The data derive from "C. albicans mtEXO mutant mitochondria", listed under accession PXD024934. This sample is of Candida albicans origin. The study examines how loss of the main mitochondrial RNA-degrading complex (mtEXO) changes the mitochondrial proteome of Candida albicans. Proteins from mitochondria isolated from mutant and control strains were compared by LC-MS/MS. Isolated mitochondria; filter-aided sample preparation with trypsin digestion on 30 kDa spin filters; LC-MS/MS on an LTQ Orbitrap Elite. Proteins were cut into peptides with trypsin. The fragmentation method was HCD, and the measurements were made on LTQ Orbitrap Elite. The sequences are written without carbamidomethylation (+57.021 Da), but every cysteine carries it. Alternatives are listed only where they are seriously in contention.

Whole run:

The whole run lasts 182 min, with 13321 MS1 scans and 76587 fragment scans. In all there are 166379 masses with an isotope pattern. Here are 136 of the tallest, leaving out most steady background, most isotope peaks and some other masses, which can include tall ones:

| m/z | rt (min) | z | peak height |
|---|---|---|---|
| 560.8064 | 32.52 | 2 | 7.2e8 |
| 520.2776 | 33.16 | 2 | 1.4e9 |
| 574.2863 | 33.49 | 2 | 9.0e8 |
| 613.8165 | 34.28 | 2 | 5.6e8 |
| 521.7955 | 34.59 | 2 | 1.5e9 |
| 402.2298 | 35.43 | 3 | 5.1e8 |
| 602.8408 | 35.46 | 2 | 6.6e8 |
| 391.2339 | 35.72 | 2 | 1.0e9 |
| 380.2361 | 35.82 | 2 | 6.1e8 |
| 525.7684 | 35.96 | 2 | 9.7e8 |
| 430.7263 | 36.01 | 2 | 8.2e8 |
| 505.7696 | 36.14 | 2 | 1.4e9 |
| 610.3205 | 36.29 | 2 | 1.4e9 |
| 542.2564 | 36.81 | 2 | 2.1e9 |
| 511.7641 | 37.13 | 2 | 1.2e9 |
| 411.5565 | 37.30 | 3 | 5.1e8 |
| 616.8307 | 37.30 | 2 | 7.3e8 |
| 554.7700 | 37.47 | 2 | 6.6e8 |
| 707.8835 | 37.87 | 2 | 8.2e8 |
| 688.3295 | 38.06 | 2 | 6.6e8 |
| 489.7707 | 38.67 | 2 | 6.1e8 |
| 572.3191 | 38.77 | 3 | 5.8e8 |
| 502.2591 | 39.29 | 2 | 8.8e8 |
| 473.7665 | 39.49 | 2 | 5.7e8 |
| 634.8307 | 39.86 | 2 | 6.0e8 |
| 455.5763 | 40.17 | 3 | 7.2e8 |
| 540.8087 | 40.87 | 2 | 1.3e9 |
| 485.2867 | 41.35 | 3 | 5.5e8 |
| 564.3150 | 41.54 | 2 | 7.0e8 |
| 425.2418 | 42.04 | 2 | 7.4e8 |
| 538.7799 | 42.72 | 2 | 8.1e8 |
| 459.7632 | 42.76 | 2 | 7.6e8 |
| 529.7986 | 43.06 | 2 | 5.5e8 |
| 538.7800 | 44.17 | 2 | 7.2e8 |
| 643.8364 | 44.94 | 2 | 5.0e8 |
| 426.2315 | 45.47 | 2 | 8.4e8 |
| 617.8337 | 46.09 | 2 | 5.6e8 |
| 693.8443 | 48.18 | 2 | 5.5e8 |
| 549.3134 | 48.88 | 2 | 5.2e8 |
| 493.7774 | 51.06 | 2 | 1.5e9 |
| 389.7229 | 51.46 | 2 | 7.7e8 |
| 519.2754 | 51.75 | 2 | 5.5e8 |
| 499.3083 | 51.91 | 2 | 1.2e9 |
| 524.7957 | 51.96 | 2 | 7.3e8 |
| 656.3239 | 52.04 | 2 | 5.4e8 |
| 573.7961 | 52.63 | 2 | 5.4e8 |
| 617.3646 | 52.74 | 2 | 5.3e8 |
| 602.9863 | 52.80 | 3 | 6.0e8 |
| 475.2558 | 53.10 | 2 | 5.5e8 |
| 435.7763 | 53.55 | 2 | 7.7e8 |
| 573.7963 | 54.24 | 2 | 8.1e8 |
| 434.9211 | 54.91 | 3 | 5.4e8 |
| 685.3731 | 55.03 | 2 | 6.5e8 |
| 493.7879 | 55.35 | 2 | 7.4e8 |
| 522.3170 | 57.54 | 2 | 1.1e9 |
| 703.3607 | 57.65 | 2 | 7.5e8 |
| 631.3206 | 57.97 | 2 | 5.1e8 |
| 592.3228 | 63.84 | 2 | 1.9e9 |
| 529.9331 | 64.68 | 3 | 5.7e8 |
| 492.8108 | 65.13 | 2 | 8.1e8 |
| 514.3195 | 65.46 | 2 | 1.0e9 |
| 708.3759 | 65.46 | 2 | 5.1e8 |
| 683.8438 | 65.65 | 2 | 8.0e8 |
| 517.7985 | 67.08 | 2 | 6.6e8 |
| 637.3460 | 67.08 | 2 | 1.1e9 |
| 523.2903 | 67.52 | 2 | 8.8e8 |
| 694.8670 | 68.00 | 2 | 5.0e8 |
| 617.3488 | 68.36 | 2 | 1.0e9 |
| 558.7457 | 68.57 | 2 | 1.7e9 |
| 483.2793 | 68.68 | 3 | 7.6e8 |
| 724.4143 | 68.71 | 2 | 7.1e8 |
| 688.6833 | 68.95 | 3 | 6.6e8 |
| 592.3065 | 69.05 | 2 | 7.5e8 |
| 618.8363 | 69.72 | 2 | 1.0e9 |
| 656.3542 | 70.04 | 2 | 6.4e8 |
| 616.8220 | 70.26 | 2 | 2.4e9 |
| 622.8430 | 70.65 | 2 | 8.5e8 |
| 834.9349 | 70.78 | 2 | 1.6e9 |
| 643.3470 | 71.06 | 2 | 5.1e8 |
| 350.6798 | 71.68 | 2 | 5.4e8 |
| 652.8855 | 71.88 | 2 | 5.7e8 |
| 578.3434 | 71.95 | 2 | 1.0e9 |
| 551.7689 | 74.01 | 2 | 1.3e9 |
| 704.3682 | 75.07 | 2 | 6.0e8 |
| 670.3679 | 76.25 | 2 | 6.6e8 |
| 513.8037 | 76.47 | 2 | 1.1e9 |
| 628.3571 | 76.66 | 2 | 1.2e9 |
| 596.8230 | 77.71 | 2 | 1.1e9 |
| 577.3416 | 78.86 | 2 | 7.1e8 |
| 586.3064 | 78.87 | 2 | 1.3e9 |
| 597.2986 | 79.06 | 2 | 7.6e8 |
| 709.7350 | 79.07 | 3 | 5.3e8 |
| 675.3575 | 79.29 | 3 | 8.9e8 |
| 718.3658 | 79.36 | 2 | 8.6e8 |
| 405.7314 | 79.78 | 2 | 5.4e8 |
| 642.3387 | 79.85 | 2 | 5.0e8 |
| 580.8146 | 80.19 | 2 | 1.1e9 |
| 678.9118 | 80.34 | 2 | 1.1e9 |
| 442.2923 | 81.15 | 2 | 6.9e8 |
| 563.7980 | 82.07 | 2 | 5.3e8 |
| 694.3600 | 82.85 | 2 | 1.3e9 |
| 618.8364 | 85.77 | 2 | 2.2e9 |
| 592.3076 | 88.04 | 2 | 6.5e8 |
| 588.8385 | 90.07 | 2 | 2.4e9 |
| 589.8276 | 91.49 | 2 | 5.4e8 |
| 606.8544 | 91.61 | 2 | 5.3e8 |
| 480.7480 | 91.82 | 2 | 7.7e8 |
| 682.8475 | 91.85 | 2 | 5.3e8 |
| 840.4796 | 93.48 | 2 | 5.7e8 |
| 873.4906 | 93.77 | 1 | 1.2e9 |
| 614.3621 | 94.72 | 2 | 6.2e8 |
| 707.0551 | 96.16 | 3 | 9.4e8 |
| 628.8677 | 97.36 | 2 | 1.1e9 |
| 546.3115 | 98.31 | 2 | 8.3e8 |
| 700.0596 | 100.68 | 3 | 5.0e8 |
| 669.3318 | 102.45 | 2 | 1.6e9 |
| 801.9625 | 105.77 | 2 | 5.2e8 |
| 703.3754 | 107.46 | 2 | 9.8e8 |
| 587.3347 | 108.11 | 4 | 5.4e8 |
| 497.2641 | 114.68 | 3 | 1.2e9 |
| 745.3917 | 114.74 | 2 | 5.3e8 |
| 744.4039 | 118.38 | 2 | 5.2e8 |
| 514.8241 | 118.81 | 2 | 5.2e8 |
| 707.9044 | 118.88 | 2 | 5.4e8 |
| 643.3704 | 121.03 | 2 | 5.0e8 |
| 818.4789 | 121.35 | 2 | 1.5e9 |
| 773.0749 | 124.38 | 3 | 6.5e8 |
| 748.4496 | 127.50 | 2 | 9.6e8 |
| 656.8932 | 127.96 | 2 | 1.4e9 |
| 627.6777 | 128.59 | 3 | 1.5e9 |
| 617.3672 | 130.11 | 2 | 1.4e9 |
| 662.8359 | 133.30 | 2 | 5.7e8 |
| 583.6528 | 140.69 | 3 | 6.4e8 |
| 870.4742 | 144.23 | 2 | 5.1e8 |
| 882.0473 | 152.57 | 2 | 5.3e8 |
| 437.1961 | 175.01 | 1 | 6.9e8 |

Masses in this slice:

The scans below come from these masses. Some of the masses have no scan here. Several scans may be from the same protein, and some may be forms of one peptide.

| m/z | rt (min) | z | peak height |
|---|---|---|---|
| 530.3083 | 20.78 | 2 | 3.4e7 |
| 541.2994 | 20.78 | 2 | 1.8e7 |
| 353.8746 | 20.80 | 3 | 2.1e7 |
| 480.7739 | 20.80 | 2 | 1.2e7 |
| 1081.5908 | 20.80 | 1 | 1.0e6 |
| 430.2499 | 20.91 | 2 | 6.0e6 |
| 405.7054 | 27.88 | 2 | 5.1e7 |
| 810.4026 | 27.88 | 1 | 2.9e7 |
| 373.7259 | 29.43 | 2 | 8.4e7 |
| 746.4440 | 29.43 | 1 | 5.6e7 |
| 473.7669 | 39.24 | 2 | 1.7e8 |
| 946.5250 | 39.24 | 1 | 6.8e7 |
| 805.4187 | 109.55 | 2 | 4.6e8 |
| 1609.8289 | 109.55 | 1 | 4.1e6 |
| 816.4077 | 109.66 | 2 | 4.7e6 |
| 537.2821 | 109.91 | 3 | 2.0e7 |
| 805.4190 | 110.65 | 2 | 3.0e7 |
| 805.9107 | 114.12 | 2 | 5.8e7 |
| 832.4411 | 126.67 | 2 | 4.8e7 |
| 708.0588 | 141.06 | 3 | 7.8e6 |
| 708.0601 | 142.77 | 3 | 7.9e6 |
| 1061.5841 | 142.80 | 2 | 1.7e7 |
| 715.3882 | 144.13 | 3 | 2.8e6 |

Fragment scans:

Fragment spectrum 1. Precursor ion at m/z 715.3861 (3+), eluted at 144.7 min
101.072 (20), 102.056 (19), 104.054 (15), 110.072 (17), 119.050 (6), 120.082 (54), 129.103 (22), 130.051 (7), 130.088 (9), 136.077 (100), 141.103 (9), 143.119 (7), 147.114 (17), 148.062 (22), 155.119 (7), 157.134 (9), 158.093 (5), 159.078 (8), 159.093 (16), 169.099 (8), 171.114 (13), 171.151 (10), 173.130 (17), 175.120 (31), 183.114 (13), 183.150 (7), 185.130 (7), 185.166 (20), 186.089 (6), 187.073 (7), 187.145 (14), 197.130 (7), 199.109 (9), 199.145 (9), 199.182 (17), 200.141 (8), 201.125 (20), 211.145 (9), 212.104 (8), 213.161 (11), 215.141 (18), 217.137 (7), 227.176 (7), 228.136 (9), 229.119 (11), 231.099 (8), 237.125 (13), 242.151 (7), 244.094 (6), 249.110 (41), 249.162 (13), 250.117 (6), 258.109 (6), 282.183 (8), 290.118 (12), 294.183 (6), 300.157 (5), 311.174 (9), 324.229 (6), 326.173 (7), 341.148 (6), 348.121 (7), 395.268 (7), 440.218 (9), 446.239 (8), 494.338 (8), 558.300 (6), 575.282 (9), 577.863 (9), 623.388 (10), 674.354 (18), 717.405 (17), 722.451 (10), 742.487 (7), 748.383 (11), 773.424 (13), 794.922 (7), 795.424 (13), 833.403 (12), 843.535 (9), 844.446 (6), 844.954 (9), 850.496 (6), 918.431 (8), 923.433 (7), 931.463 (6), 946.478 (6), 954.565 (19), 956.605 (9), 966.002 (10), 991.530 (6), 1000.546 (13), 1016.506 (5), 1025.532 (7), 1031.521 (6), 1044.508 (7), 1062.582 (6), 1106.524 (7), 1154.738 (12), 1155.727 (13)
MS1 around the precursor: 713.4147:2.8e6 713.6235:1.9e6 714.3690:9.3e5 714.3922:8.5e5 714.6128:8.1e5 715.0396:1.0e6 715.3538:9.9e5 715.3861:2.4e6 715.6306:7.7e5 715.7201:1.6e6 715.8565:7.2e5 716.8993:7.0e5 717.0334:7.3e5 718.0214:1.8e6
Ranking:
1. LTNQVNPEILGGLVVEVGDR plus a sodium ion in place of a proton (+21.982 Da), site not determined	probable, 90%
Assigned peaks: y1 = 175.120; imm Q = 101.072; imm E = 102.056; b2 = 215.141; y6 = 674.354; a2 = 187.145; y10 = 1000.546; y7 = 773.424; b4-NH3 = 440.218; y5 = 575.282; y16²⁺+i = 844.954; b3-H2O = 311.174; b8 = 918.431; y4 = 446.239; b2-H2O = 197.130; y15²⁺ = 794.922; b9 = 1031.521; y16²⁺ = 844.446; y1-NH3 = 158.093

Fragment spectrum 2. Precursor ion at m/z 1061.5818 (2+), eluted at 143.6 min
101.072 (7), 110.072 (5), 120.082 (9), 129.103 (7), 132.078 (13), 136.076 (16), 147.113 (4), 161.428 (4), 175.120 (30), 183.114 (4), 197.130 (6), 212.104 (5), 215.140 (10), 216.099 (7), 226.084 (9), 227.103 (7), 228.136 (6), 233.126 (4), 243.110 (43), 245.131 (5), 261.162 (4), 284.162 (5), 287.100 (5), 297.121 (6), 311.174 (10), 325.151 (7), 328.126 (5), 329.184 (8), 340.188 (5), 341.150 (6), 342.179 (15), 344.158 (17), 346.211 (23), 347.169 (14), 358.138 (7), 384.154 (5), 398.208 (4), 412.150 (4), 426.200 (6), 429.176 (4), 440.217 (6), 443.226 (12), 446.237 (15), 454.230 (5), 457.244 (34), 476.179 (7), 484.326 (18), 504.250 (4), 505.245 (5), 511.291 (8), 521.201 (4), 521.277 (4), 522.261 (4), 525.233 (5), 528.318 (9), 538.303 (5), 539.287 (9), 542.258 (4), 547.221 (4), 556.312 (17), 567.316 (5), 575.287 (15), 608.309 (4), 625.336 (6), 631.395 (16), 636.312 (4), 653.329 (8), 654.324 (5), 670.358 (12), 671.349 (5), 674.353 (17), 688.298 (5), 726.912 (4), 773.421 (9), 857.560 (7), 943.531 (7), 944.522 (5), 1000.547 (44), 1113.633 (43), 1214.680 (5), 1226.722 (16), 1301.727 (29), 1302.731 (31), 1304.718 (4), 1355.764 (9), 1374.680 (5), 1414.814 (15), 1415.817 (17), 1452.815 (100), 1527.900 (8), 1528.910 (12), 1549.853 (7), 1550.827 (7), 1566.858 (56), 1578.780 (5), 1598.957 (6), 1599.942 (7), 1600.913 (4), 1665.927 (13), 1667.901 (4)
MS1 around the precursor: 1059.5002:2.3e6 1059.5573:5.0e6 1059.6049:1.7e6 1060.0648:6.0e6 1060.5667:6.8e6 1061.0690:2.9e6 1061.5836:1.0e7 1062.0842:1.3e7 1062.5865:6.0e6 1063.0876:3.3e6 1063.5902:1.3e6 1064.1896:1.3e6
Relative to scan 1, this peptide measures about 21.99 Da lighter. The peaks in common include scan 1's b2, y1, y4, y5, y6, y7 and y10.
Ranking:
1. LTNQVNPEILGGLVVEVGDR	secure, 99%
Assigned peaks: y14 = 1452.815; y15 = 1566.858; y10 = 1000.547; y11 = 1113.633; internal-NQ = 243.110; b4 = 457.244; y1 = 175.120; b5 = 556.312; internal-TNQ = 344.158; y6 = 674.353; y12 = 1226.722; y5 = 575.287; internal-NQV = 342.179; y4 = 446.237; y3 = 347.169; y16 = 1665.927; b6 = 670.358; internal-TNQV = 443.226; b3-H2O = 311.174; b2 = 215.140; a5 = 528.318; y7 = 773.421; b5-NH3 = 539.287; y13 = 1355.764; b6-NH3 = 653.329; b3 = 329.184; internal-TN = 216.099; internal-PE = 227.103; imm Q = 101.072; y9 = 943.531; internal-QV = 228.136; b4-NH3 = 440.217; b2-H2O = 197.130; internal-NPE = 341.150; internal-NP = 212.104; b5-H2O = 538.303; internal-PEI = 340.188; internal-PEILGG = 567.316; internal-NPEI = 454.230; y14²⁺ = 726.912
Likely co-fragmented peptide: YDGNAALISNNELIFPIVR (2+), giving y4 = 484.326; b5 = 521.201; y5 = 631.395; y7 = 857.560; y11 = 1301.727; y12 = 1414.814; y13 = 1527.900

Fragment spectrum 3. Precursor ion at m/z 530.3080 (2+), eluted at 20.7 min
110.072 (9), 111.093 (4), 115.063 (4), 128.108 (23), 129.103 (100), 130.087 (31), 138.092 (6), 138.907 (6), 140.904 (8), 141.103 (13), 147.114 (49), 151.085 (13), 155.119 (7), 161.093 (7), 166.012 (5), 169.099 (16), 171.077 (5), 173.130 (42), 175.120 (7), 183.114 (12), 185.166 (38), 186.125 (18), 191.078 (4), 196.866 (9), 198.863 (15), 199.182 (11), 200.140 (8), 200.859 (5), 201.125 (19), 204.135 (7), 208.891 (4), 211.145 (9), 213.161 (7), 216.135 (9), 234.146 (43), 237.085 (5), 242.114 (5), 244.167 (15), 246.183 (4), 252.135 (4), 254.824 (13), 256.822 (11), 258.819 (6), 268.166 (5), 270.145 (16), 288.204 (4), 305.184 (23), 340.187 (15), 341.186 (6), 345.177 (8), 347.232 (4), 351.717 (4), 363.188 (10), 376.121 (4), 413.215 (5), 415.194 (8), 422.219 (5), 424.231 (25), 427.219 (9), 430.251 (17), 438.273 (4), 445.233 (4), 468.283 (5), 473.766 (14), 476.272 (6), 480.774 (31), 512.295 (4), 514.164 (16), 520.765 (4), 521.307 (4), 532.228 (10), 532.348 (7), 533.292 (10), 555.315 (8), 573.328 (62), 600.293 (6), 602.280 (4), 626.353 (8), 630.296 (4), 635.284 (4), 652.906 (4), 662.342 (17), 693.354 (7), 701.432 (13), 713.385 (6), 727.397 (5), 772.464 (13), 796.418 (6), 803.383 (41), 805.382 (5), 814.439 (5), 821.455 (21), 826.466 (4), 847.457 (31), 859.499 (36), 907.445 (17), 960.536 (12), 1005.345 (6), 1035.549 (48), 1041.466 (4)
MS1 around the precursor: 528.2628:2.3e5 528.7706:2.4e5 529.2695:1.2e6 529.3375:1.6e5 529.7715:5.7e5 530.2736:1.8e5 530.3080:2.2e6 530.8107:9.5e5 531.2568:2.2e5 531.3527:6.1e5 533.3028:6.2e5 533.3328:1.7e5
Ranking:
1. VTSAKPLESK	secure, 99%
Assigned peaks: y1-H2O = 129.103; y5 = 573.328; y1 = 147.114; y2 = 234.146; a2 = 173.130; y8 = 859.499; y1-NH3 = 130.087; y9²⁺ = 480.774; b2 = 201.125; y8²⁺ = 430.251; b3-H2O = 270.145; internal-PLE = 340.187; y7 = 772.464; y6 = 701.432; y9 = 960.536; b2-H2O = 183.114; y3 = 363.188; y2-H2O = 216.135; internal-PLES = 427.219; y3-H2O = 345.177; y5-H2O = 555.315; b4-H2O = 341.186; y4 = 476.272; internal-KPLE = 468.283; b8 = 826.466; p-H2O²⁺ = 521.307

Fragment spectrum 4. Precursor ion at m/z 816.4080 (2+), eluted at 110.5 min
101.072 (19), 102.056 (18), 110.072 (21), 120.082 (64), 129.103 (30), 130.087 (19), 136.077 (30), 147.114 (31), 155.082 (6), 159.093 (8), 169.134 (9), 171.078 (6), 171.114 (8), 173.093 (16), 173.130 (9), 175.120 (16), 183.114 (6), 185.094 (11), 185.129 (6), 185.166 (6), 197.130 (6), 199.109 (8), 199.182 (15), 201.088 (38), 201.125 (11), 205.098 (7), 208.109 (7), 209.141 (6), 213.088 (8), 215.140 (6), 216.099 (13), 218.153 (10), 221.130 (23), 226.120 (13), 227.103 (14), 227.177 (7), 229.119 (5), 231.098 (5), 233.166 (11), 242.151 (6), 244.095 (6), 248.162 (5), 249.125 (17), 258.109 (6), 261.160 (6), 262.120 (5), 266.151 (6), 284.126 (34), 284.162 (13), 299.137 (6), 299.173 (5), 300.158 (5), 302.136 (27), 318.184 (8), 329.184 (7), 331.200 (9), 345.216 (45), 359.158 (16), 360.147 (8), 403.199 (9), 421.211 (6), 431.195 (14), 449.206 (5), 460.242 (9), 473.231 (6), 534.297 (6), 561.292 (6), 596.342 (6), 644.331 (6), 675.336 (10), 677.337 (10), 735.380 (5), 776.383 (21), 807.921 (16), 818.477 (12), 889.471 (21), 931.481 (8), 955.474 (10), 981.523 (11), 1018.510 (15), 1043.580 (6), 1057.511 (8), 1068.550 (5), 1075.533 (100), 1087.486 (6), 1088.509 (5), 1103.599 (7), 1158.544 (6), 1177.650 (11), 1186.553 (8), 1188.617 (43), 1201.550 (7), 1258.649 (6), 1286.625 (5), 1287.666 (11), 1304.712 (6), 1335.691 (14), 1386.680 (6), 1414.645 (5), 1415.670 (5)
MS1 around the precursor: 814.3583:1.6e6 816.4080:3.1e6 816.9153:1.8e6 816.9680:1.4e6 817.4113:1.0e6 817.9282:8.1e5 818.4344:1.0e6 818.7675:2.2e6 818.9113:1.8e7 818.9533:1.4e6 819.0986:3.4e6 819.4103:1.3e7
Ranking:
1. FGLLNDAYNGVVEAK plus a sodium ion in place of a proton (+21.982 Da), site not determined	favoured, 70%
2. something unlisted	outside chance, 30%
Assigned peaks: imm F = 120.082; y1 = 147.114; imm Y = 136.077; y1-H2O = 129.103; y1-NH3 = 130.087; imm E = 102.056; y2-NH3 = 201.125; y2 = 218.153; b3 = 318.184; b11 = 1186.553; y3-H2O = 329.184; b2 = 205.098; y11 = 1201.550; b10 = 1087.486

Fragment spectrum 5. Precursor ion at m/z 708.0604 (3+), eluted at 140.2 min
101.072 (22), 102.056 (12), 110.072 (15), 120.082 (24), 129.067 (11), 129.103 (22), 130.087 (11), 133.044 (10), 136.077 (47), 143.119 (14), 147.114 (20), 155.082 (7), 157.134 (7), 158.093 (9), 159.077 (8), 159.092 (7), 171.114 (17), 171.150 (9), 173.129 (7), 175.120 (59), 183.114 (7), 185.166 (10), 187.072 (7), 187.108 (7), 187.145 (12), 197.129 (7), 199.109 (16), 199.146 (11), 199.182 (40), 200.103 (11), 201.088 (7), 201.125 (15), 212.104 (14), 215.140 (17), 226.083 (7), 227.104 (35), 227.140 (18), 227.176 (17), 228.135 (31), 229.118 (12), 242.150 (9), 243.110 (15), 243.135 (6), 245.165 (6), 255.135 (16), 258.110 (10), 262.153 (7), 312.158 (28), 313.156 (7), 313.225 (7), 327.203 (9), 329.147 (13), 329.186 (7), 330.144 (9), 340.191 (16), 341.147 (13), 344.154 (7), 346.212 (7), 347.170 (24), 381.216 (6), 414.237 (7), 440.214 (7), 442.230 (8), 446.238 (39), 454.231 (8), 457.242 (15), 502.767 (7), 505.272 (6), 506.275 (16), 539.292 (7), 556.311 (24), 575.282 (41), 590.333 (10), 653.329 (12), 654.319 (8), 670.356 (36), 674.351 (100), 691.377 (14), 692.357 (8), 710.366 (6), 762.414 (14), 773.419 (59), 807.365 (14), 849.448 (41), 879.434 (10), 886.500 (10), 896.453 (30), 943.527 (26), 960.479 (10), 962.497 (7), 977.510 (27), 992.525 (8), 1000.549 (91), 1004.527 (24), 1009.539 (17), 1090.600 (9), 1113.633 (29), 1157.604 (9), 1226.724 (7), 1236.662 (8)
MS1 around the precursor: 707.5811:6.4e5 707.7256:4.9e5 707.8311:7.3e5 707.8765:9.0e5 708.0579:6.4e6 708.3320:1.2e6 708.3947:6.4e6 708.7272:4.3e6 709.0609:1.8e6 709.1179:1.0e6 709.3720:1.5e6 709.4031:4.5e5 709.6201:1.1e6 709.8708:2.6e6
Same neutral mass as scan 2, in a different charge state, but 3 min earlier. Shared peaks include that scan's y4, y5, y6, y7, y9, y10, y11 and y12.
Ranking:
1. LTNQVNPEILGGLVVEVGDR	secure, 99%
Assigned peaks: y6 = 674.351; y10 = 1000.549; y1 = 175.120; y7 = 773.419; y5 = 575.282; internal-IL-CO = 199.182; y4 = 446.238; b6 = 670.356; internal-PE = 227.104; internal-QV = 228.135; b8 = 896.453; y11 = 1113.633; b3-NH3 = 312.158; y9 = 943.527; y3 = 347.170; b5 = 556.311; imm Q = 101.072; internal-LG = 171.114; b2 = 215.140; internal-IL = 227.176; b9 = 1009.539; internal-PEI = 340.191; internal-PE-CO = 199.109; internal-NQ = 243.110; b4 = 457.242; internal-VE-CO = 201.125; internal-NP = 212.104; internal-LG-CO = 143.119; internal-NPE = 341.147; internal-VE = 229.118; a2 = 187.145; b6-NH3 = 653.329; imm E = 102.056; internal-VV = 199.146; y8 = 886.500; b8-NH3 = 879.434; internal-GGLV = 327.203; internal-VV-CO = 171.150; y3-NH3 = 330.144; y1-NH3 = 158.093; internal-NPEI = 454.231; b12 = 1236.662; y12 = 1226.724; b4-NH3 = 440.214; b2-H2O = 197.129; b3 = 329.186; internal-EI = 243.135

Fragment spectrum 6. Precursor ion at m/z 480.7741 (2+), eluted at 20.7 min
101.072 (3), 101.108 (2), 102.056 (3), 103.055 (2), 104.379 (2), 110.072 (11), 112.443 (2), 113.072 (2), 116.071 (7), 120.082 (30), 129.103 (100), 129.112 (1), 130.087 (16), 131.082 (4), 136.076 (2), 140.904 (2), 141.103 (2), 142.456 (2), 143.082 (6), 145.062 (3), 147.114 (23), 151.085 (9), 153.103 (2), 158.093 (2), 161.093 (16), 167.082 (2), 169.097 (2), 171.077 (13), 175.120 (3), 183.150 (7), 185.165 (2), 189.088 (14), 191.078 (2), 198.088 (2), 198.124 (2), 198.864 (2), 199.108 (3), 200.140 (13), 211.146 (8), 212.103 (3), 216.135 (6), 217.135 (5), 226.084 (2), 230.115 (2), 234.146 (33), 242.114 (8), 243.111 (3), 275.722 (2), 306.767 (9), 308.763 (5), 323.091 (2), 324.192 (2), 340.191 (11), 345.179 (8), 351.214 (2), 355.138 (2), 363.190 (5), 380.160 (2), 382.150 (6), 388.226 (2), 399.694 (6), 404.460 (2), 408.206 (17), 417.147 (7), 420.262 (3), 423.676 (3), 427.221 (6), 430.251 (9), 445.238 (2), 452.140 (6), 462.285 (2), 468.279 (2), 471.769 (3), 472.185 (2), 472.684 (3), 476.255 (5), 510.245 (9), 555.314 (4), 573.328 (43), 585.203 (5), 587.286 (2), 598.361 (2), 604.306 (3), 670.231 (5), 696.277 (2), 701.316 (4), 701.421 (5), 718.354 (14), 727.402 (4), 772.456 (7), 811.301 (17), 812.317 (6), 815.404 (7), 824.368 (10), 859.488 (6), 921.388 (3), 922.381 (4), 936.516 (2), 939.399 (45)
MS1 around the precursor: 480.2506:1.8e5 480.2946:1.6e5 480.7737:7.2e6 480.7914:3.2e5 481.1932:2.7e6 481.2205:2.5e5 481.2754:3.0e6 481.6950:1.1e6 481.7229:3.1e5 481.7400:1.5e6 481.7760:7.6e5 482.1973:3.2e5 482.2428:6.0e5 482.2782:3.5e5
Against scan 3, this peptide measures about 99.07 Da lighter. The two peak together, so the shorter may have broken off the longer in the ion source. The peaks in common include scan 3's y1, y2, y3, y5, y6, y7, y8 and y8²⁺. Shifted by that mass: scan 3's b8 to 727.402 (b7 here).
Ranking:
1. TSAKPLESK	secure, 99%
Assigned peaks: y1-H2O = 129.103; y5 = 573.328; y2 = 234.146; y1 = 147.114; y1-NH3 = 130.087; a2 = 161.093; b2 = 189.088; b2-H2O = 171.077; internal-PLE = 340.191; y8²⁺ = 430.251; b3-H2O = 242.114; y3-H2O = 345.179; y7 = 772.456; y2-H2O = 216.135; y8 = 859.488; internal-PLES = 427.221; y3 = 363.190; y6 = 701.421; y5-H2O = 555.314; b7 = 727.402; imm E = 102.056; p-H2O²⁺ = 471.769; b6 = 598.361; b4 = 388.226; imm K = 101.108; y6²⁺ = 351.214

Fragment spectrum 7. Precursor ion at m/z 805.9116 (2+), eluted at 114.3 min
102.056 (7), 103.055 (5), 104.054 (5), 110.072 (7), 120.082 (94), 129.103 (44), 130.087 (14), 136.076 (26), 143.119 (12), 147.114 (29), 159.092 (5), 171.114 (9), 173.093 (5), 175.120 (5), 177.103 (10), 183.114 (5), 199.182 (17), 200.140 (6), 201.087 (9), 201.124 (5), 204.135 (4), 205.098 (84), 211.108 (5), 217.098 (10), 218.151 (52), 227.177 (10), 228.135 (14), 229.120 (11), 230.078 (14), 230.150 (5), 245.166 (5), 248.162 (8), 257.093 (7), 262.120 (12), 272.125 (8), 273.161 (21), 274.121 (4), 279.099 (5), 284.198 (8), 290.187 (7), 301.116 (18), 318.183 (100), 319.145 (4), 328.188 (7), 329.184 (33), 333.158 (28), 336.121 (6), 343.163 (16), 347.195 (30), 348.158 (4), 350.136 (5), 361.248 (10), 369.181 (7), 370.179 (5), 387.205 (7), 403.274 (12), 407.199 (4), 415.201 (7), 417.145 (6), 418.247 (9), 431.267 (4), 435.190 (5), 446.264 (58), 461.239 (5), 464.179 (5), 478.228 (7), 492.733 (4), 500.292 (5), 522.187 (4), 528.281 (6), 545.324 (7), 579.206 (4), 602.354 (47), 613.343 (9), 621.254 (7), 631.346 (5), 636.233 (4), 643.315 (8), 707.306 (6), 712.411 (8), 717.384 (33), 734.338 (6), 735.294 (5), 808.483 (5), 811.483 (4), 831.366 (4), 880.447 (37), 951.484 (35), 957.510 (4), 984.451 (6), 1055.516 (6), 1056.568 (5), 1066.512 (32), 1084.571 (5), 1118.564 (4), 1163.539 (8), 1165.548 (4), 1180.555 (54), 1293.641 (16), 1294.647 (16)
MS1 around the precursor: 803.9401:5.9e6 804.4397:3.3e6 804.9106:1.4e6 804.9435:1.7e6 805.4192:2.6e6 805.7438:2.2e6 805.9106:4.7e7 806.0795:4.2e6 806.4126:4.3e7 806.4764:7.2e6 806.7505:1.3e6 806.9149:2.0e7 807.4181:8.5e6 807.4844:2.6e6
Ranking:
1. FGLLNDAYN[+0.9840]GVVEAK	secure, 99%
Assigned peaks: b3 = 318.183; imm F = 120.082; b2 = 205.098; y4 = 446.264; y11 = 1180.555; y2 = 218.151; y6 = 602.354; y1-H2O = 129.103; y8 = 880.447; y9 = 951.484; y3-H2O = 329.184; y7 = 717.384; y10 = 1066.512; y3 = 347.195; y1 = 147.114; imm Y = 136.076; internal-NDA = 301.116; internal-LL-CO = 199.182; y12+i = 1294.647; y12 = 1293.641; internal-LND = 343.163; y1-NH3 = 130.087; internal-ND = 230.078; internal-LN = 228.135; internal-GL-CO = 143.119; a4 = 403.274; internal-VE = 229.120; internal-LL = 227.177; a2 = 177.103; internal-GL = 171.114; internal-EA = 201.087; internal-N[+0.9840]GV = 272.125; b6-NH3 = 643.315; internal-GLL = 284.198; internal-VVE = 328.188; imm E = 102.056; a3 = 290.187; b5-NH3 = 528.281; internal-YN[+0.9840]G = 336.121; y2-H2O = 200.140; internal-VE-H2O = 211.108; internal-YN[+0.9840] = 279.099; internal-EA-CO = 173.093; internal-DAY = 350.136; internal-NDAY = 464.179; internal-YN[+0.9840]GV = 435.190; y2-NH3 = 201.124; b4 = 431.267

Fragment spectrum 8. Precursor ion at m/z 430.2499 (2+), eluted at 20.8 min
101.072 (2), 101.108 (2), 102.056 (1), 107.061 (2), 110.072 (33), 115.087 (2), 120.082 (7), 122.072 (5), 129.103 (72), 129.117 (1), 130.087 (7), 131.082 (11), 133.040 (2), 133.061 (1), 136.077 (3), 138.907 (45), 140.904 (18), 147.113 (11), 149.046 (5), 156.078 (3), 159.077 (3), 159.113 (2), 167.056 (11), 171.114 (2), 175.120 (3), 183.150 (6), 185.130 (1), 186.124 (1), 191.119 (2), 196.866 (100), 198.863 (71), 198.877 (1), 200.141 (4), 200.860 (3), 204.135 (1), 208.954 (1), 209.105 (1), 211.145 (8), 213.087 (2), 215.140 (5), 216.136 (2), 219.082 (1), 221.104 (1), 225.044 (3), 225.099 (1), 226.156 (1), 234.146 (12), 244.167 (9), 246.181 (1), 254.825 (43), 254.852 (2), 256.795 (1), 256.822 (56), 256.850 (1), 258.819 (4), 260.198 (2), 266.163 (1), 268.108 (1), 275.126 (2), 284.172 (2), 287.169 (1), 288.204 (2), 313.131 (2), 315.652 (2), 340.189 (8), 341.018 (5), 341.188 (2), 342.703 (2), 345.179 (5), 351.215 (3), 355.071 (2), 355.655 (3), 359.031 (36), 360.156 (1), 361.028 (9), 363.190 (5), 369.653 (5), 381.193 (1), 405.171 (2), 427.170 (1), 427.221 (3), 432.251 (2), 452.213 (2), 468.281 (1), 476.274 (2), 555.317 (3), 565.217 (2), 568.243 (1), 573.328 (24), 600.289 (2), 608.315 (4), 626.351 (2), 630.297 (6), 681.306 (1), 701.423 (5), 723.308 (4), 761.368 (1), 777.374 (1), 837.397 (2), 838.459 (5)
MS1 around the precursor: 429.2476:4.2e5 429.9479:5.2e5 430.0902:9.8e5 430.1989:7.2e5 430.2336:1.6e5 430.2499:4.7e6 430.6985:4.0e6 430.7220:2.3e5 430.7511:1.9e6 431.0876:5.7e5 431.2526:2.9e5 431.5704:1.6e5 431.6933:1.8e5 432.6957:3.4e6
Against scan 6, this peptide measures about 101.05 Da lighter. The peaks in common include scan 6's y1, y2, y3, y5, y6 and y6²⁺. Moved by the same mass: that scan's b7 to 626.351 (b6 here).
Ranking:
1. SAKPLESK	probable, 90%
Assigned peaks: y1-H2O = 129.103; y5 = 573.328; y2 = 234.146; a2 = 131.082; y1 = 147.113; y1-NH3 = 130.087; y3-H2O = 345.179; y6 = 701.423; y3 = 363.190; b2 = 159.077; y6²⁺ = 351.215; y5-H2O = 555.317; y2-H2O = 216.136; y6-NH3²⁺ = 342.703; imm K = 101.108; b6 = 626.351; y4 = 476.274; imm E = 102.056

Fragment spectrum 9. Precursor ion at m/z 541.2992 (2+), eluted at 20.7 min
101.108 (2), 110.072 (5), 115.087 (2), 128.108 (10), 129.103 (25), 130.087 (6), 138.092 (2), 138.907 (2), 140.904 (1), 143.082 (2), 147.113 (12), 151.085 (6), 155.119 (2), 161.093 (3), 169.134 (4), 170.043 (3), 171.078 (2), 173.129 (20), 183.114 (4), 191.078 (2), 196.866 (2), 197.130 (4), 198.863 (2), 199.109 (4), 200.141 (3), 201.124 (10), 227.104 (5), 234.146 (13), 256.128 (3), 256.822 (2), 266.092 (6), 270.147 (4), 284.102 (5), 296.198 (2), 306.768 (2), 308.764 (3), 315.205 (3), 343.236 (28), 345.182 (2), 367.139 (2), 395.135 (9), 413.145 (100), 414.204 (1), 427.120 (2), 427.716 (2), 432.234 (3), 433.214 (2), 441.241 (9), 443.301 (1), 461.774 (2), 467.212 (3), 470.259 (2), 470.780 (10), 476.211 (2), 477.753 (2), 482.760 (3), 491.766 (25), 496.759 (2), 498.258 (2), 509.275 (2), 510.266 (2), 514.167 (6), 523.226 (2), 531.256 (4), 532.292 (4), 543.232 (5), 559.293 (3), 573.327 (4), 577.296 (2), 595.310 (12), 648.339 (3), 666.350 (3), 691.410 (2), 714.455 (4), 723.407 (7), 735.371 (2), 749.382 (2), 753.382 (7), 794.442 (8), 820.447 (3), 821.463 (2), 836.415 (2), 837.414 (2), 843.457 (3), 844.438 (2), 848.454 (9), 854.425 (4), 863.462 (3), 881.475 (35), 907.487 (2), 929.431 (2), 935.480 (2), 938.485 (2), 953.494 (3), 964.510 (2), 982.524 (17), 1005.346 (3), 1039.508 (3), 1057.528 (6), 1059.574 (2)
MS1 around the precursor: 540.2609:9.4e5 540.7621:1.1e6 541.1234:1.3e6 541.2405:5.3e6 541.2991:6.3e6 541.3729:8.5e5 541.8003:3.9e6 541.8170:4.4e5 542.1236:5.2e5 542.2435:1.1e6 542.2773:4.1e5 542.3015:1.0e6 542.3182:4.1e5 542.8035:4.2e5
Relative to scan 3, this peptide measures about 21.98 Da heavier. The peaks in common include scan 3's b2, y1 and y2. Moved by the same mass: that scan's b8 to 848.454, y4 to 498.258, y5 to 595.310, y6 to 723.407, y7 to 794.442.
Ranking:
1. VTSAKPLESK plus a sodium ion in place of a proton (+21.982 Da), site not determined	probable, 90%
Assigned peaks: y8 = 881.475; y1-H2O = 129.103; y9²⁺ = 491.766; a2 = 173.129; y9 = 982.524; y2 = 234.146; y5 = 595.310; y1 = 147.113; b2 = 201.124; b8 = 848.454; y8²⁺ = 441.241; y7 = 794.442; y6 = 723.407; y1-NH3 = 130.087; b3-H2O = 270.147; b2-H2O = 183.114; p-H2O²⁺ = 532.292; y9-H2O²⁺ = 482.760; y8-H2O = 863.462; y8-H2O²⁺ = 432.234; y9-H2O = 964.510; b9 = 935.480; y4 = 498.258; imm K = 101.108; b5-NH3 = 470.259; y5-H2O = 577.296; a9 = 907.487

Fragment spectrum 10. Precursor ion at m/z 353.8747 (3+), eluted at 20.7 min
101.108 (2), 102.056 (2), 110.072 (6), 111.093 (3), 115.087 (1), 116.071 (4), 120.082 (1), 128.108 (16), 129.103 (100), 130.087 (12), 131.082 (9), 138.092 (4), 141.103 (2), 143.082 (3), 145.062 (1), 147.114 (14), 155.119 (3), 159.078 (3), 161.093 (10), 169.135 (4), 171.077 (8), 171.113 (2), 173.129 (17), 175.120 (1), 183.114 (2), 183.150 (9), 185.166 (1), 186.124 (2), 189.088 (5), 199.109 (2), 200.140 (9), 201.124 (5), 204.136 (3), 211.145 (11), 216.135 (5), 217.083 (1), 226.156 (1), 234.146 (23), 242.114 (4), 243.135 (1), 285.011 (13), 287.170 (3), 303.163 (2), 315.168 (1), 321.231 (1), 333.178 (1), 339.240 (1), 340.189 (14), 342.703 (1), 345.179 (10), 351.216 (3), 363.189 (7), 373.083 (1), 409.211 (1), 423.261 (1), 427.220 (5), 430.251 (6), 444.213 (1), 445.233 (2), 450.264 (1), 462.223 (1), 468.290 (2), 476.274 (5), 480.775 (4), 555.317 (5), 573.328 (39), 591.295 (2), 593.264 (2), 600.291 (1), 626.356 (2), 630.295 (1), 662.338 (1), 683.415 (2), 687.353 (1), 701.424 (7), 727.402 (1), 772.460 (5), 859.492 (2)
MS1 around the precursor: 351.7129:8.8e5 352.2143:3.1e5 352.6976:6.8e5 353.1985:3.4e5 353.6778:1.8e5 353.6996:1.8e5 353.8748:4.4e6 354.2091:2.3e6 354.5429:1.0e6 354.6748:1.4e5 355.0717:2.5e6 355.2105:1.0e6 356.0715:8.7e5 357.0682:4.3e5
The same neutral mass as scan 3, at another charge and at about the same time. The peaks in common include that scan's y3, y4, y5, y6, y7, y8, y8²⁺ and y9²⁺.
Ranking:
1. VTSAKPLESK	secure, 99%
Assigned peaks: y1-H2O = 129.103; y5 = 573.328; y2 = 234.146; a2 = 173.129; internal-PLE = 340.189; y1 = 147.114; y1-NH3 = 130.087; y3-H2O = 345.179; y6 = 701.424; y3 = 363.189; y8²⁺ = 430.251; b2 = 201.124; y2-H2O = 216.135; y5-H2O = 555.317; internal-PLES = 427.220; y7 = 772.460; y4 = 476.274; y9²⁺ = 480.775; y5²⁺ = 287.170; y6²⁺ = 351.216; imm K = 101.108; y8 = 859.492; b2-H2O = 183.114; y6-H2O = 683.415; imm E = 102.056; y6-NH3²⁺ = 342.703; internal-KPL = 339.240

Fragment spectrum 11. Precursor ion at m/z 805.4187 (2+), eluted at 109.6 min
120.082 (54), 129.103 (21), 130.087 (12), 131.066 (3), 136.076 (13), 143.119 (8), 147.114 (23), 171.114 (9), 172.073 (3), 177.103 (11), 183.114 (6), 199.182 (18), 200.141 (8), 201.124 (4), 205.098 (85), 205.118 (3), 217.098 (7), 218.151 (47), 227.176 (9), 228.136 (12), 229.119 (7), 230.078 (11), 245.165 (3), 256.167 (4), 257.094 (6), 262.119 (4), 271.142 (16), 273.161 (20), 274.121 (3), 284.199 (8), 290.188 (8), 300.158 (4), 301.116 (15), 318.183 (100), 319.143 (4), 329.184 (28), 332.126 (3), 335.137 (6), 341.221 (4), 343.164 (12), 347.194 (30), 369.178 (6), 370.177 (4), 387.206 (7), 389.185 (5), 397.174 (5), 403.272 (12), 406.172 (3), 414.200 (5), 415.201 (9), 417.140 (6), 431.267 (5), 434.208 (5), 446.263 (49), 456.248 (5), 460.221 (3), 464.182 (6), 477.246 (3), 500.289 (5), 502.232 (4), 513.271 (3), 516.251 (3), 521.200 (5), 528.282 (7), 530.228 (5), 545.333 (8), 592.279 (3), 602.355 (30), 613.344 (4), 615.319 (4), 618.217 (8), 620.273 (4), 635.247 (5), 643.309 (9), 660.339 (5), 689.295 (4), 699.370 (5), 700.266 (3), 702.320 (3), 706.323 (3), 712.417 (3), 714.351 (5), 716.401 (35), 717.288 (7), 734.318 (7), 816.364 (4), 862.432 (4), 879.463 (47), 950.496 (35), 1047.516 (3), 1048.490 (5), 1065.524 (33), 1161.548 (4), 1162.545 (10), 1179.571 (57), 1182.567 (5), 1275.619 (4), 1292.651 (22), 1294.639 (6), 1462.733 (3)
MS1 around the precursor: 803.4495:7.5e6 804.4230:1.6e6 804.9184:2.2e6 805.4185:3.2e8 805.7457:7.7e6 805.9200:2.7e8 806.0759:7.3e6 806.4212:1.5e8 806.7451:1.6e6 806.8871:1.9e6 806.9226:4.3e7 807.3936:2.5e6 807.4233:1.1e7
Compared with scan 7, the neutral mass is about 0.99 Da lighter. Shared peaks include scan 7's b2, b3, b4, y1, y2, y3, y4 and y6. Shifted by that mass: scan 7's y7 to 716.401, y8 to 879.463, y9 to 950.496, y10 to 1065.524, y11 to 1179.571.
Ranking:
1. FGLLNDAYNGVVEAK	secure, 99%
Assigned peaks: b3 = 318.183; b2 = 205.098; y11 = 1179.571; imm F = 120.082; y4 = 446.263; y8 = 879.463; y2 = 218.151; y9 = 950.496; y7 = 716.401; y10 = 1065.524; y3 = 347.194; y6 = 602.355; y3-H2O = 329.184; y1 = 147.114; y12 = 1292.651; y1-H2O = 129.103; internal-LL-CO = 199.182; internal-NGV = 271.142; internal-NDA = 301.116; imm Y = 136.076; a4 = 403.272; internal-LN = 228.136; internal-LND = 343.164; y1-NH3 = 130.087; a2 = 177.103; internal-ND = 230.078; y11-NH3 = 1162.545; b6-NH3 = 643.309; internal-LL = 227.176; internal-GL = 171.114; y5 = 545.333; a3 = 290.188; internal-GL-CO = 143.119; y2-H2O = 200.141; internal-GLL = 284.199; internal-VE = 229.119; b5-NH3 = 528.282; internal-NDAY = 464.182; internal-YNG = 335.137; y7-NH3 = 699.370; b7-NH3 = 714.351; internal-LNDA = 414.200; b4 = 431.267; internal-LLND = 456.248; internal-YNGV = 434.208; b6 = 660.339; internal-VEA = 300.158; y12-NH3 = 1275.619; y8-NH3 = 862.432; internal-LLN = 341.221; y2-NH3 = 201.124; internal-GVV = 256.167; internal-AYNG = 406.172; internal-NG = 172.073; y10-H2O = 1047.516

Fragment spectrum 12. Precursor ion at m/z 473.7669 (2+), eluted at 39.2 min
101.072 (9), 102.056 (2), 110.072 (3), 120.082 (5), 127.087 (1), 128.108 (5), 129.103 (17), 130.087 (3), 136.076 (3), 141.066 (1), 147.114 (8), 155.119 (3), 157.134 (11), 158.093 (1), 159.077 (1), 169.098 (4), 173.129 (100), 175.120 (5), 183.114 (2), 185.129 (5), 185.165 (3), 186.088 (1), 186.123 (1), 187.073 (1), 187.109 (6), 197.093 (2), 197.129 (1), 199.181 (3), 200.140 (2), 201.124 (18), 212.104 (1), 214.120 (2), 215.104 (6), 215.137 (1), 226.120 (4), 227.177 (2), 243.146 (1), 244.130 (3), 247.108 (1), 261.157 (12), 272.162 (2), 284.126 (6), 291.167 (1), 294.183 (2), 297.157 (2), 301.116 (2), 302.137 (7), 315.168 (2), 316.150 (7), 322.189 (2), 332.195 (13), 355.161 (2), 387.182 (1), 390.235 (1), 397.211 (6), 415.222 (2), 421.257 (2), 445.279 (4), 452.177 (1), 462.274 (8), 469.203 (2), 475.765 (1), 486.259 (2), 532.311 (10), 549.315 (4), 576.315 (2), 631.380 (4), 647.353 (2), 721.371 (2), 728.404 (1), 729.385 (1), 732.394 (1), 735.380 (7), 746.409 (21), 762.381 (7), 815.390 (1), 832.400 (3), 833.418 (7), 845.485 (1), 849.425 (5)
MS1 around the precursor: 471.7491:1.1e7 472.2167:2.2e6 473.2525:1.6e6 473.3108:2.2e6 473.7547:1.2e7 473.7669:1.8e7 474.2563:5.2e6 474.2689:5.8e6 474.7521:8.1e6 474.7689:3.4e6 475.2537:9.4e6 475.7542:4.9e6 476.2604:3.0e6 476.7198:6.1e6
Ranking:
1. TVDVSIANK	secure, 99%
Assigned peaks: a2 = 173.129; y7 = 746.409; b2 = 201.124; y1-H2O = 129.103; y3 = 332.195; y2 = 261.157; internal-IA-CO = 157.134; y5 = 532.311; y1 = 147.114; b3 = 316.150; internal-DVS = 302.137; internal-VD = 215.104; internal-DVS-H2O = 284.126; internal-VS = 187.109; b4-H2O = 397.211; internal-IA = 185.129; y6 = 631.380; internal-VS-H2O = 169.098; y4 = 445.279; y1-NH3 = 130.087; y2-NH3 = 244.130; b4 = 415.222; y3-NH3 = 315.168; b2-H2O = 183.114; internal-SIA = 272.162; internal-AN = 186.088; y7-NH3 = 729.385; y7-H2O = 728.404; y8 = 845.485; y2-H2O = 243.146; internal-AN-CO = 158.093

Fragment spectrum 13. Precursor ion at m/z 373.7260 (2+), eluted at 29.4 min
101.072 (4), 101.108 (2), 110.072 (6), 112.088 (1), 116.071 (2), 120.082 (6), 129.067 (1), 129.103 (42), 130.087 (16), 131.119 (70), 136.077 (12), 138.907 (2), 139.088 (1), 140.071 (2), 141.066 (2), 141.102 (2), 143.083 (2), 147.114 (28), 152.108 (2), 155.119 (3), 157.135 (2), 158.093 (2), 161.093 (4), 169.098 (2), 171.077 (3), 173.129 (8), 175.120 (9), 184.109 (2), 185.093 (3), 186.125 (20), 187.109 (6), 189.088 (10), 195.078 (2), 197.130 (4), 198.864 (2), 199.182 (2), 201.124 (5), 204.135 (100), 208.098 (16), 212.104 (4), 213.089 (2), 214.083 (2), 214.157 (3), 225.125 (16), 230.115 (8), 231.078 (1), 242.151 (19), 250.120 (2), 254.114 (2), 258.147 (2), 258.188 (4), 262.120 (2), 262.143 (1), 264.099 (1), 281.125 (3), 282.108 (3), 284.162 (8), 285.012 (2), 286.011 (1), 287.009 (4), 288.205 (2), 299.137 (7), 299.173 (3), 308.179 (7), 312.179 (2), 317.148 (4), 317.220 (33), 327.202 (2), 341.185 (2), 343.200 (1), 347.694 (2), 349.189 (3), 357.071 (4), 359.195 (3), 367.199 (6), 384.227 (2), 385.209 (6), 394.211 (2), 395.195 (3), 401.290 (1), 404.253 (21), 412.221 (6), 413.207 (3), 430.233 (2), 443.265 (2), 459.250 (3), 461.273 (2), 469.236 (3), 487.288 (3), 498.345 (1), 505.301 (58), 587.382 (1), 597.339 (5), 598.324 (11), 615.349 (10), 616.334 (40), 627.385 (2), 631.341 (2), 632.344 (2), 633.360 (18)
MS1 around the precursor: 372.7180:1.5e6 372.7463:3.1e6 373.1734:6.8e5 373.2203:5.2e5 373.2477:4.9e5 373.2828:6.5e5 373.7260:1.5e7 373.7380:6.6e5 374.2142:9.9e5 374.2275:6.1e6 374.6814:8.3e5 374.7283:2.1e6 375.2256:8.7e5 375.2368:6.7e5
Ranking:
1. LQTSIGK	secure, 99%
Assigned peaks: y2 = 204.135; y5 = 505.301; y1-H2O = 129.103; y6-NH3 = 616.334; y3 = 317.220; y1 = 147.114; y4 = 404.253; y2-H2O = 186.125; b2 = 242.151; y6 = 633.360; b2-NH3 = 225.125; y1-NH3 = 130.087; y6-H2O = 615.349; internal-TS = 189.088; internal-QT = 230.115; internal-SI-CO = 173.129; y6-H2O²⁺ = 308.179; internal-QTS-H2O = 299.137; b4-H2O = 412.221; y2-NH3 = 187.109; internal-SI = 201.124; imm Q = 101.072; internal-QTS = 317.148; internal-QT-H2O = 212.104; internal-TS-CO = 161.093; y5-H2O = 487.288; a2 = 214.157; internal-TSIG = 359.195; b4-NH3 = 413.207; internal-TS-H2O = 171.077; imm K = 101.108; internal-SIG = 258.147; b4 = 430.233; b3 = 343.200

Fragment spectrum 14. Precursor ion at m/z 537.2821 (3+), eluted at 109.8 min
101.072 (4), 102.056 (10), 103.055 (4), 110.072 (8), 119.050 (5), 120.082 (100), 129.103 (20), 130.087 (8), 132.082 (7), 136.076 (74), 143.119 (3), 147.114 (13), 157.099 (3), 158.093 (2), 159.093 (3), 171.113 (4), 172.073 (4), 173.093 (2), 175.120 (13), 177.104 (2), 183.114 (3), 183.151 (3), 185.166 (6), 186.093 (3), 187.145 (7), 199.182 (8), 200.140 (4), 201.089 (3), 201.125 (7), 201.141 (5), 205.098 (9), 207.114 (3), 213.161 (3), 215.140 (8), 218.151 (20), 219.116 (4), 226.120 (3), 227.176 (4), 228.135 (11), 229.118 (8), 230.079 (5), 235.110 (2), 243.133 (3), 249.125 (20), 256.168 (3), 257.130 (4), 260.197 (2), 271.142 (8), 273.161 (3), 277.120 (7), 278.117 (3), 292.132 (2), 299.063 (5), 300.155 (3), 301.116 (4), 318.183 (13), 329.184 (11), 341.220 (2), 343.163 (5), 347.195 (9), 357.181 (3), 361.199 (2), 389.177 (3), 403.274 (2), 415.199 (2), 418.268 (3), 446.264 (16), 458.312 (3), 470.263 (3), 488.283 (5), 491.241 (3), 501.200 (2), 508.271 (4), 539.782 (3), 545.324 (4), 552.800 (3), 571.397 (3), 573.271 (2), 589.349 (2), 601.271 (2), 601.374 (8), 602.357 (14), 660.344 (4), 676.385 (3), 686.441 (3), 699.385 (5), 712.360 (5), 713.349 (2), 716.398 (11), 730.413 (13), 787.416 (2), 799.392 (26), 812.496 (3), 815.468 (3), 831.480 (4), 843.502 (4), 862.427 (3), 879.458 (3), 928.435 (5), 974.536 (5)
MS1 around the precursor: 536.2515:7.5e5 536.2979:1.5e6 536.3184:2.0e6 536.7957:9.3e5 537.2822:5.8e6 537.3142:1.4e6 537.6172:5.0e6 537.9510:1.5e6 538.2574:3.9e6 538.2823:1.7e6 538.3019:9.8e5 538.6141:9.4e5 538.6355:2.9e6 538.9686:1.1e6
Same neutral mass as scan 11, in a different charge state and at about the same time. Shared peaks include scan 11's b6, y1, y2, y3, y4, y6, y7 and y8.
Ranking:
1. FGLLNDAYNGVVEAK	secure, 99%
Assigned peaks: imm F = 120.082; imm Y = 136.076; y1-H2O = 129.103; y2 = 218.151; y4 = 446.264; y6 = 602.357; y1 = 147.114; b3 = 318.183; y7 = 716.398; y3-H2O = 329.184; internal-LN = 228.135; imm E = 102.056; y3 = 347.195; b2 = 205.098; internal-NGV = 271.142; y1-NH3 = 130.087; internal-VE = 229.118; internal-LL-CO = 199.182; y2-NH3 = 201.125; internal-ND = 230.079; internal-LND = 343.163; internal-NG = 172.073; internal-LL = 227.176; b6 = 660.344; y2-H2O = 200.140; internal-GL = 171.113; internal-NDA = 301.116; internal-GL-CO = 143.119; internal-YN = 278.117; y8 = 879.458; internal-GV = 157.099; internal-EA = 201.089; internal-GVV = 256.168; internal-VEA = 300.155; internal-AY-CO = 207.114; a2 = 177.104; internal-EA-CO = 173.093; internal-AY = 235.110; internal-LLN = 341.220
Likely co-fragmented peptide: FESGFFWR (2+), giving y1 = 175.120; b2 = 277.120; y2 = 361.199; y3 = 508.271; y5 = 712.360; y6 = 799.392; y7 = 928.435

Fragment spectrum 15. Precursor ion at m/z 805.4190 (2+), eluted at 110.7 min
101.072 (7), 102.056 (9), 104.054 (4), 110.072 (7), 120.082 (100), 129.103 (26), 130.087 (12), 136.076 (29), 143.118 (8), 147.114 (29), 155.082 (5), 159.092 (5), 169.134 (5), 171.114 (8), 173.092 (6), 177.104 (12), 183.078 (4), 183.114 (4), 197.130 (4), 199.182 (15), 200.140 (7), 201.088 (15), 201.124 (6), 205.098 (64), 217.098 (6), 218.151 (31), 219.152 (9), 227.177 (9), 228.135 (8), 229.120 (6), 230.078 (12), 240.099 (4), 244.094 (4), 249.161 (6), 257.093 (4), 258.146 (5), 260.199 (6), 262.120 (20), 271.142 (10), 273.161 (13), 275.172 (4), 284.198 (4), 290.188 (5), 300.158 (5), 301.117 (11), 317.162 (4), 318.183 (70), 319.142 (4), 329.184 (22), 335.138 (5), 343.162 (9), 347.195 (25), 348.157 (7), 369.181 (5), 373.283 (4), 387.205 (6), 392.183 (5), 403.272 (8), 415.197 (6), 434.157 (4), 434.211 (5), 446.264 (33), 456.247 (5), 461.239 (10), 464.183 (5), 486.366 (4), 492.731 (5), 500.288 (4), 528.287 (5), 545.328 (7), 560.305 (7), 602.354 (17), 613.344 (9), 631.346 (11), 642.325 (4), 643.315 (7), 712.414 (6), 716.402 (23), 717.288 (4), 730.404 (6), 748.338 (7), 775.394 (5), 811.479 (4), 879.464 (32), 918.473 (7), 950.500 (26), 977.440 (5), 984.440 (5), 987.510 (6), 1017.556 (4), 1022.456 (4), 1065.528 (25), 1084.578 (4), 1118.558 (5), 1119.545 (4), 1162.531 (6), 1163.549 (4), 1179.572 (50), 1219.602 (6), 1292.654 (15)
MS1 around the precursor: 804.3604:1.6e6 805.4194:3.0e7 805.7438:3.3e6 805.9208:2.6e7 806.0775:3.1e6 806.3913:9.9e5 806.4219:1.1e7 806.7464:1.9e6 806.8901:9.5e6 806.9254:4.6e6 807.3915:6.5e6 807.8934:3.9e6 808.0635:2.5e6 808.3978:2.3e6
The same precursor as scan 11. Shared peaks include that scan's y5, y6, y7, y8, y9, y10, y11 and y12.
Ranking:
1. FGLLNDAYNGVVEAK	secure, 99%
Assigned peaks: imm F = 120.082; b3 = 318.183; b2 = 205.098; y11 = 1179.572; y4 = 446.264; y8 = 879.464; y2 = 218.151; imm Y = 136.076; y1 = 147.114; y1-H2O = 129.103; y9 = 950.500; y3 = 347.195; y10 = 1065.528; y7 = 716.402; y3-H2O = 329.184; y6 = 602.354; internal-LL-CO = 199.182; internal-EA = 201.088; y12 = 1292.654; y1-NH3 = 130.087; internal-ND = 230.078; a2 = 177.104; internal-NDA = 301.117; internal-NGV = 271.142; imm E = 102.056; internal-LND = 343.162; internal-LL = 227.177; internal-GL = 171.114; internal-LN = 228.135; internal-GL-CO = 143.118; y5 = 545.328; b6-NH3 = 643.315; y2-H2O = 200.140; internal-EA-CO = 173.092; internal-VE = 229.120; y2-NH3 = 201.124; b5-NH3 = 528.287; internal-NDAY = 464.183; internal-VEA = 300.158; a3 = 290.188; internal-LLND = 456.247; internal-YNG = 335.138; b6-H2O = 642.325; internal-EA-H2O = 183.078; internal-GLL = 284.198
Likely co-fragmented peptide: FGGMSDVSDDDLLLK (2+), giving y2 = 260.199; b3 = 262.120; y3 = 373.283; y4 = 486.366; y9 = 1017.556

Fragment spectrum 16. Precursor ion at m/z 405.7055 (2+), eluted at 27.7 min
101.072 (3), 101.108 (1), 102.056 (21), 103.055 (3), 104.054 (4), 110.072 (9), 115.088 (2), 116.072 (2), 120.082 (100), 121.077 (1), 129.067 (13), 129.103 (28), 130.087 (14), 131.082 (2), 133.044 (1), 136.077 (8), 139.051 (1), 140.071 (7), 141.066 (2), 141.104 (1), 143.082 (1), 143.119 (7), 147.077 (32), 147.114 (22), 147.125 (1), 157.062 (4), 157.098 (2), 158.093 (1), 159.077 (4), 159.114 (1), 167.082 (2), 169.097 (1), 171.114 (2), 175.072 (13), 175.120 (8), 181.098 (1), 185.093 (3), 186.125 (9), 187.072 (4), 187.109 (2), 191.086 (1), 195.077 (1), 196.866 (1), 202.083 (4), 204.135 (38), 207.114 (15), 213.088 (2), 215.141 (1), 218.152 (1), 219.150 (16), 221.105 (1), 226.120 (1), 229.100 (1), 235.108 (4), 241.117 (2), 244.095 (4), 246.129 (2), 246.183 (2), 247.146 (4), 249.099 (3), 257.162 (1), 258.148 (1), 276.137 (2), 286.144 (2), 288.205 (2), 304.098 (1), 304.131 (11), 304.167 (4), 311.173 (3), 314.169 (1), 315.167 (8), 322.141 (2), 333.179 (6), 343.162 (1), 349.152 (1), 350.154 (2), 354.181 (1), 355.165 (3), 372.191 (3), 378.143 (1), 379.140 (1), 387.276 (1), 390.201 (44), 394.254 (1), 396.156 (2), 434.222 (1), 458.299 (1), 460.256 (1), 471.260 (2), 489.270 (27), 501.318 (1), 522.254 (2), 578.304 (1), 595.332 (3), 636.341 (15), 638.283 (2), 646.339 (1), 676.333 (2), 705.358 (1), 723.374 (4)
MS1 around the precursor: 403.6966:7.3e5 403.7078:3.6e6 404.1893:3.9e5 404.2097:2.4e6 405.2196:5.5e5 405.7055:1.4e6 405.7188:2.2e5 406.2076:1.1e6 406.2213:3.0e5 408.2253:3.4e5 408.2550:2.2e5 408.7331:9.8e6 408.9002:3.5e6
Ranking:
1. SSFVGEGK	secure, 99%
Assigned peaks: imm F = 120.082; y4 = 390.201; y2 = 204.135; a2 = 147.077; y1-H2O = 129.103; y5 = 489.270; y1 = 147.114; imm E = 102.056; internal-FV-CO = 219.150; internal-SF-CO = 207.114; y6 = 636.341; y1-NH3 = 130.087; b2 = 175.072; b3-H2O = 304.131; y2-H2O = 186.125; y3-H2O = 315.167; y3 = 333.179; internal-FV = 247.146; internal-GE-CO = 159.077; b2-H2O = 157.062; internal-SF = 235.108; internal-FVG = 304.167; y7 = 723.374; internal-GE = 187.072; internal-GEG = 244.095; y4-H2O = 372.191; internal-VG = 157.098; y5-H2O = 471.260; y2-NH3 = 187.109; b3 = 322.141; internal-VGE = 286.144; imm K = 101.108; internal-VGEG = 343.162; y7-H2O = 705.358

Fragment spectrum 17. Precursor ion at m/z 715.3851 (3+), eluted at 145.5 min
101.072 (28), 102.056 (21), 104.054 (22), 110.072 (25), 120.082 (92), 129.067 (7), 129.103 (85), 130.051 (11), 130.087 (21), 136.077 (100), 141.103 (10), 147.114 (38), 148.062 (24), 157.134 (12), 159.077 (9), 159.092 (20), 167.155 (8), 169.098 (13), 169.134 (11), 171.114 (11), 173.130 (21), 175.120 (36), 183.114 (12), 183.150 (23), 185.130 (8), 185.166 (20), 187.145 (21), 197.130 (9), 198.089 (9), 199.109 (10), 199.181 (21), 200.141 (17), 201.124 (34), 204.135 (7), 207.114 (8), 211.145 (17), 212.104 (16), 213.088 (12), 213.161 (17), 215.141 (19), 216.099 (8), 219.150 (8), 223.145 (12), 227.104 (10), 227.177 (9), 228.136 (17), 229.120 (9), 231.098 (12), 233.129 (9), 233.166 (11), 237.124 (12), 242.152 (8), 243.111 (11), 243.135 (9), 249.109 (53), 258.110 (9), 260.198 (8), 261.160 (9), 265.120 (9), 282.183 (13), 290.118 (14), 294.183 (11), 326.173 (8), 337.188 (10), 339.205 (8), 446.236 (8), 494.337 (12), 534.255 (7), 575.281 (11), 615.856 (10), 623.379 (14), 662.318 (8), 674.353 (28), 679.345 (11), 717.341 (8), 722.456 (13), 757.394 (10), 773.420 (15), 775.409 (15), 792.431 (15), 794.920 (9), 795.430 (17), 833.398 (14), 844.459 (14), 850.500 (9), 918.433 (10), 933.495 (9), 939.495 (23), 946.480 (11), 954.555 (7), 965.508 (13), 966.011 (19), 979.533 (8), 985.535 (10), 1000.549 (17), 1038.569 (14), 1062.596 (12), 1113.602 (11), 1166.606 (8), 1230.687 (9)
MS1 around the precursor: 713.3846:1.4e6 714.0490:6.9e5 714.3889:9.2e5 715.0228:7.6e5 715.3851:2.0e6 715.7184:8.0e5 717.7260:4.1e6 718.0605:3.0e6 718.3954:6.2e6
Ranking:
1. LTNQVNPEILGGLVVEVGDR with a sodium ion in place of a proton (+21.982 Da) (unlocalised)	uncertain, 40%
2. something unlisted	uncertain, 60%
Assigned peaks: y1 = 175.120; imm Q = 101.072; y6 = 674.353; imm E = 102.056; a2 = 187.145; b2 = 215.141; y18²⁺+i = 966.011; y10 = 1000.549; y7 = 773.420; y16²⁺ = 844.459; y18²⁺ = 965.508; y5 = 575.281; b8 = 918.433; y15²⁺ = 794.920; b2-H2O = 197.130; y4 = 446.236

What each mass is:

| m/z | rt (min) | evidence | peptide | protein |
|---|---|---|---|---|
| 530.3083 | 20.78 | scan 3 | VTSAKPLESK | ATP5 |
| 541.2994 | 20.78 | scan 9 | VTSAKPLESK and a sodium ion in place of a proton (+21.982 Da), position not fixed by the fragments | ATP5 |
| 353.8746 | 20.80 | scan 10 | VTSAKPLESK | ATP5 |
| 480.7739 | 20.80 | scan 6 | TSAKPLESK | ATP5 |
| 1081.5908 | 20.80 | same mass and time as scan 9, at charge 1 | VTSAKPLESK plus a sodium ion in place of a proton (+21.982 Da), site not determined | ATP5 |
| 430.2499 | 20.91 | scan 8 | SAKPLESK | ATP5 |
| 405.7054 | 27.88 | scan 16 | SSFVGEGK | ATP5 |
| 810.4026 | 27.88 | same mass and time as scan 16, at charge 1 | SSFVGEGK | ATP5 |
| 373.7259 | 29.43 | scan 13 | LQTSIGK | ATP5 |
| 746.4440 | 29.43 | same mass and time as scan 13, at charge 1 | LQTSIGK | ATP5 |
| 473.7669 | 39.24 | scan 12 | TVDVSIANK | ATP5 |
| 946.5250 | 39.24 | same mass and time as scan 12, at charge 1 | TVDVSIANK | ATP5 |
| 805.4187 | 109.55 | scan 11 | FGLLNDAYNGVVEAK | ATP5 |
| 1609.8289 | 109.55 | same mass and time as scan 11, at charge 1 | FGLLNDAYNGVVEAK | ATP5 |
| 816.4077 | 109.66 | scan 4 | FGLLNDAYNGVVEAK and a sodium ion in place of a proton (+21.982 Da), position not fixed by the fragments (uncertain) | ATP5, if the peptide is right |
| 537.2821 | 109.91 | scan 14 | FGLLNDAYNGVVEAK | ATP5 |
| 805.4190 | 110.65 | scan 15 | FGLLNDAYNGVVEAK | ATP5 |
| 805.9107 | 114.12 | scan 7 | FGLLNDAYN[+0.9840]GVVEAK | ATP5 |
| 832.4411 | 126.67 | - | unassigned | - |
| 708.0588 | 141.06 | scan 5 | LTNQVNPEILGGLVVEVGDR | ATP5 |
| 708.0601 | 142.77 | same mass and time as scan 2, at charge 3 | LTNQVNPEILGGLVVEVGDR | ATP5 |
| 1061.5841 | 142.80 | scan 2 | LTNQVNPEILGGLVVEVGDR | ATP5 |
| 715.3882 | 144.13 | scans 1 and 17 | LTNQVNPEILGGLVVEVGDR with a sodium ion in place of a proton (+21.982 Da) (unlocalised) | ATP5 |

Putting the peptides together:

- Scans 1, 2, 3, 5, 6, 7, 8, 9, 10, 11, 12, 13, 14, 15 and 16: 8 peptides of ATP synthase subunit 5, mitochondrial (ATP5, Q5A7P7). These scans cover residues 118-142, 147-161 and 165-193 of its 205 residues. Scans 4 and 17 may belong here too.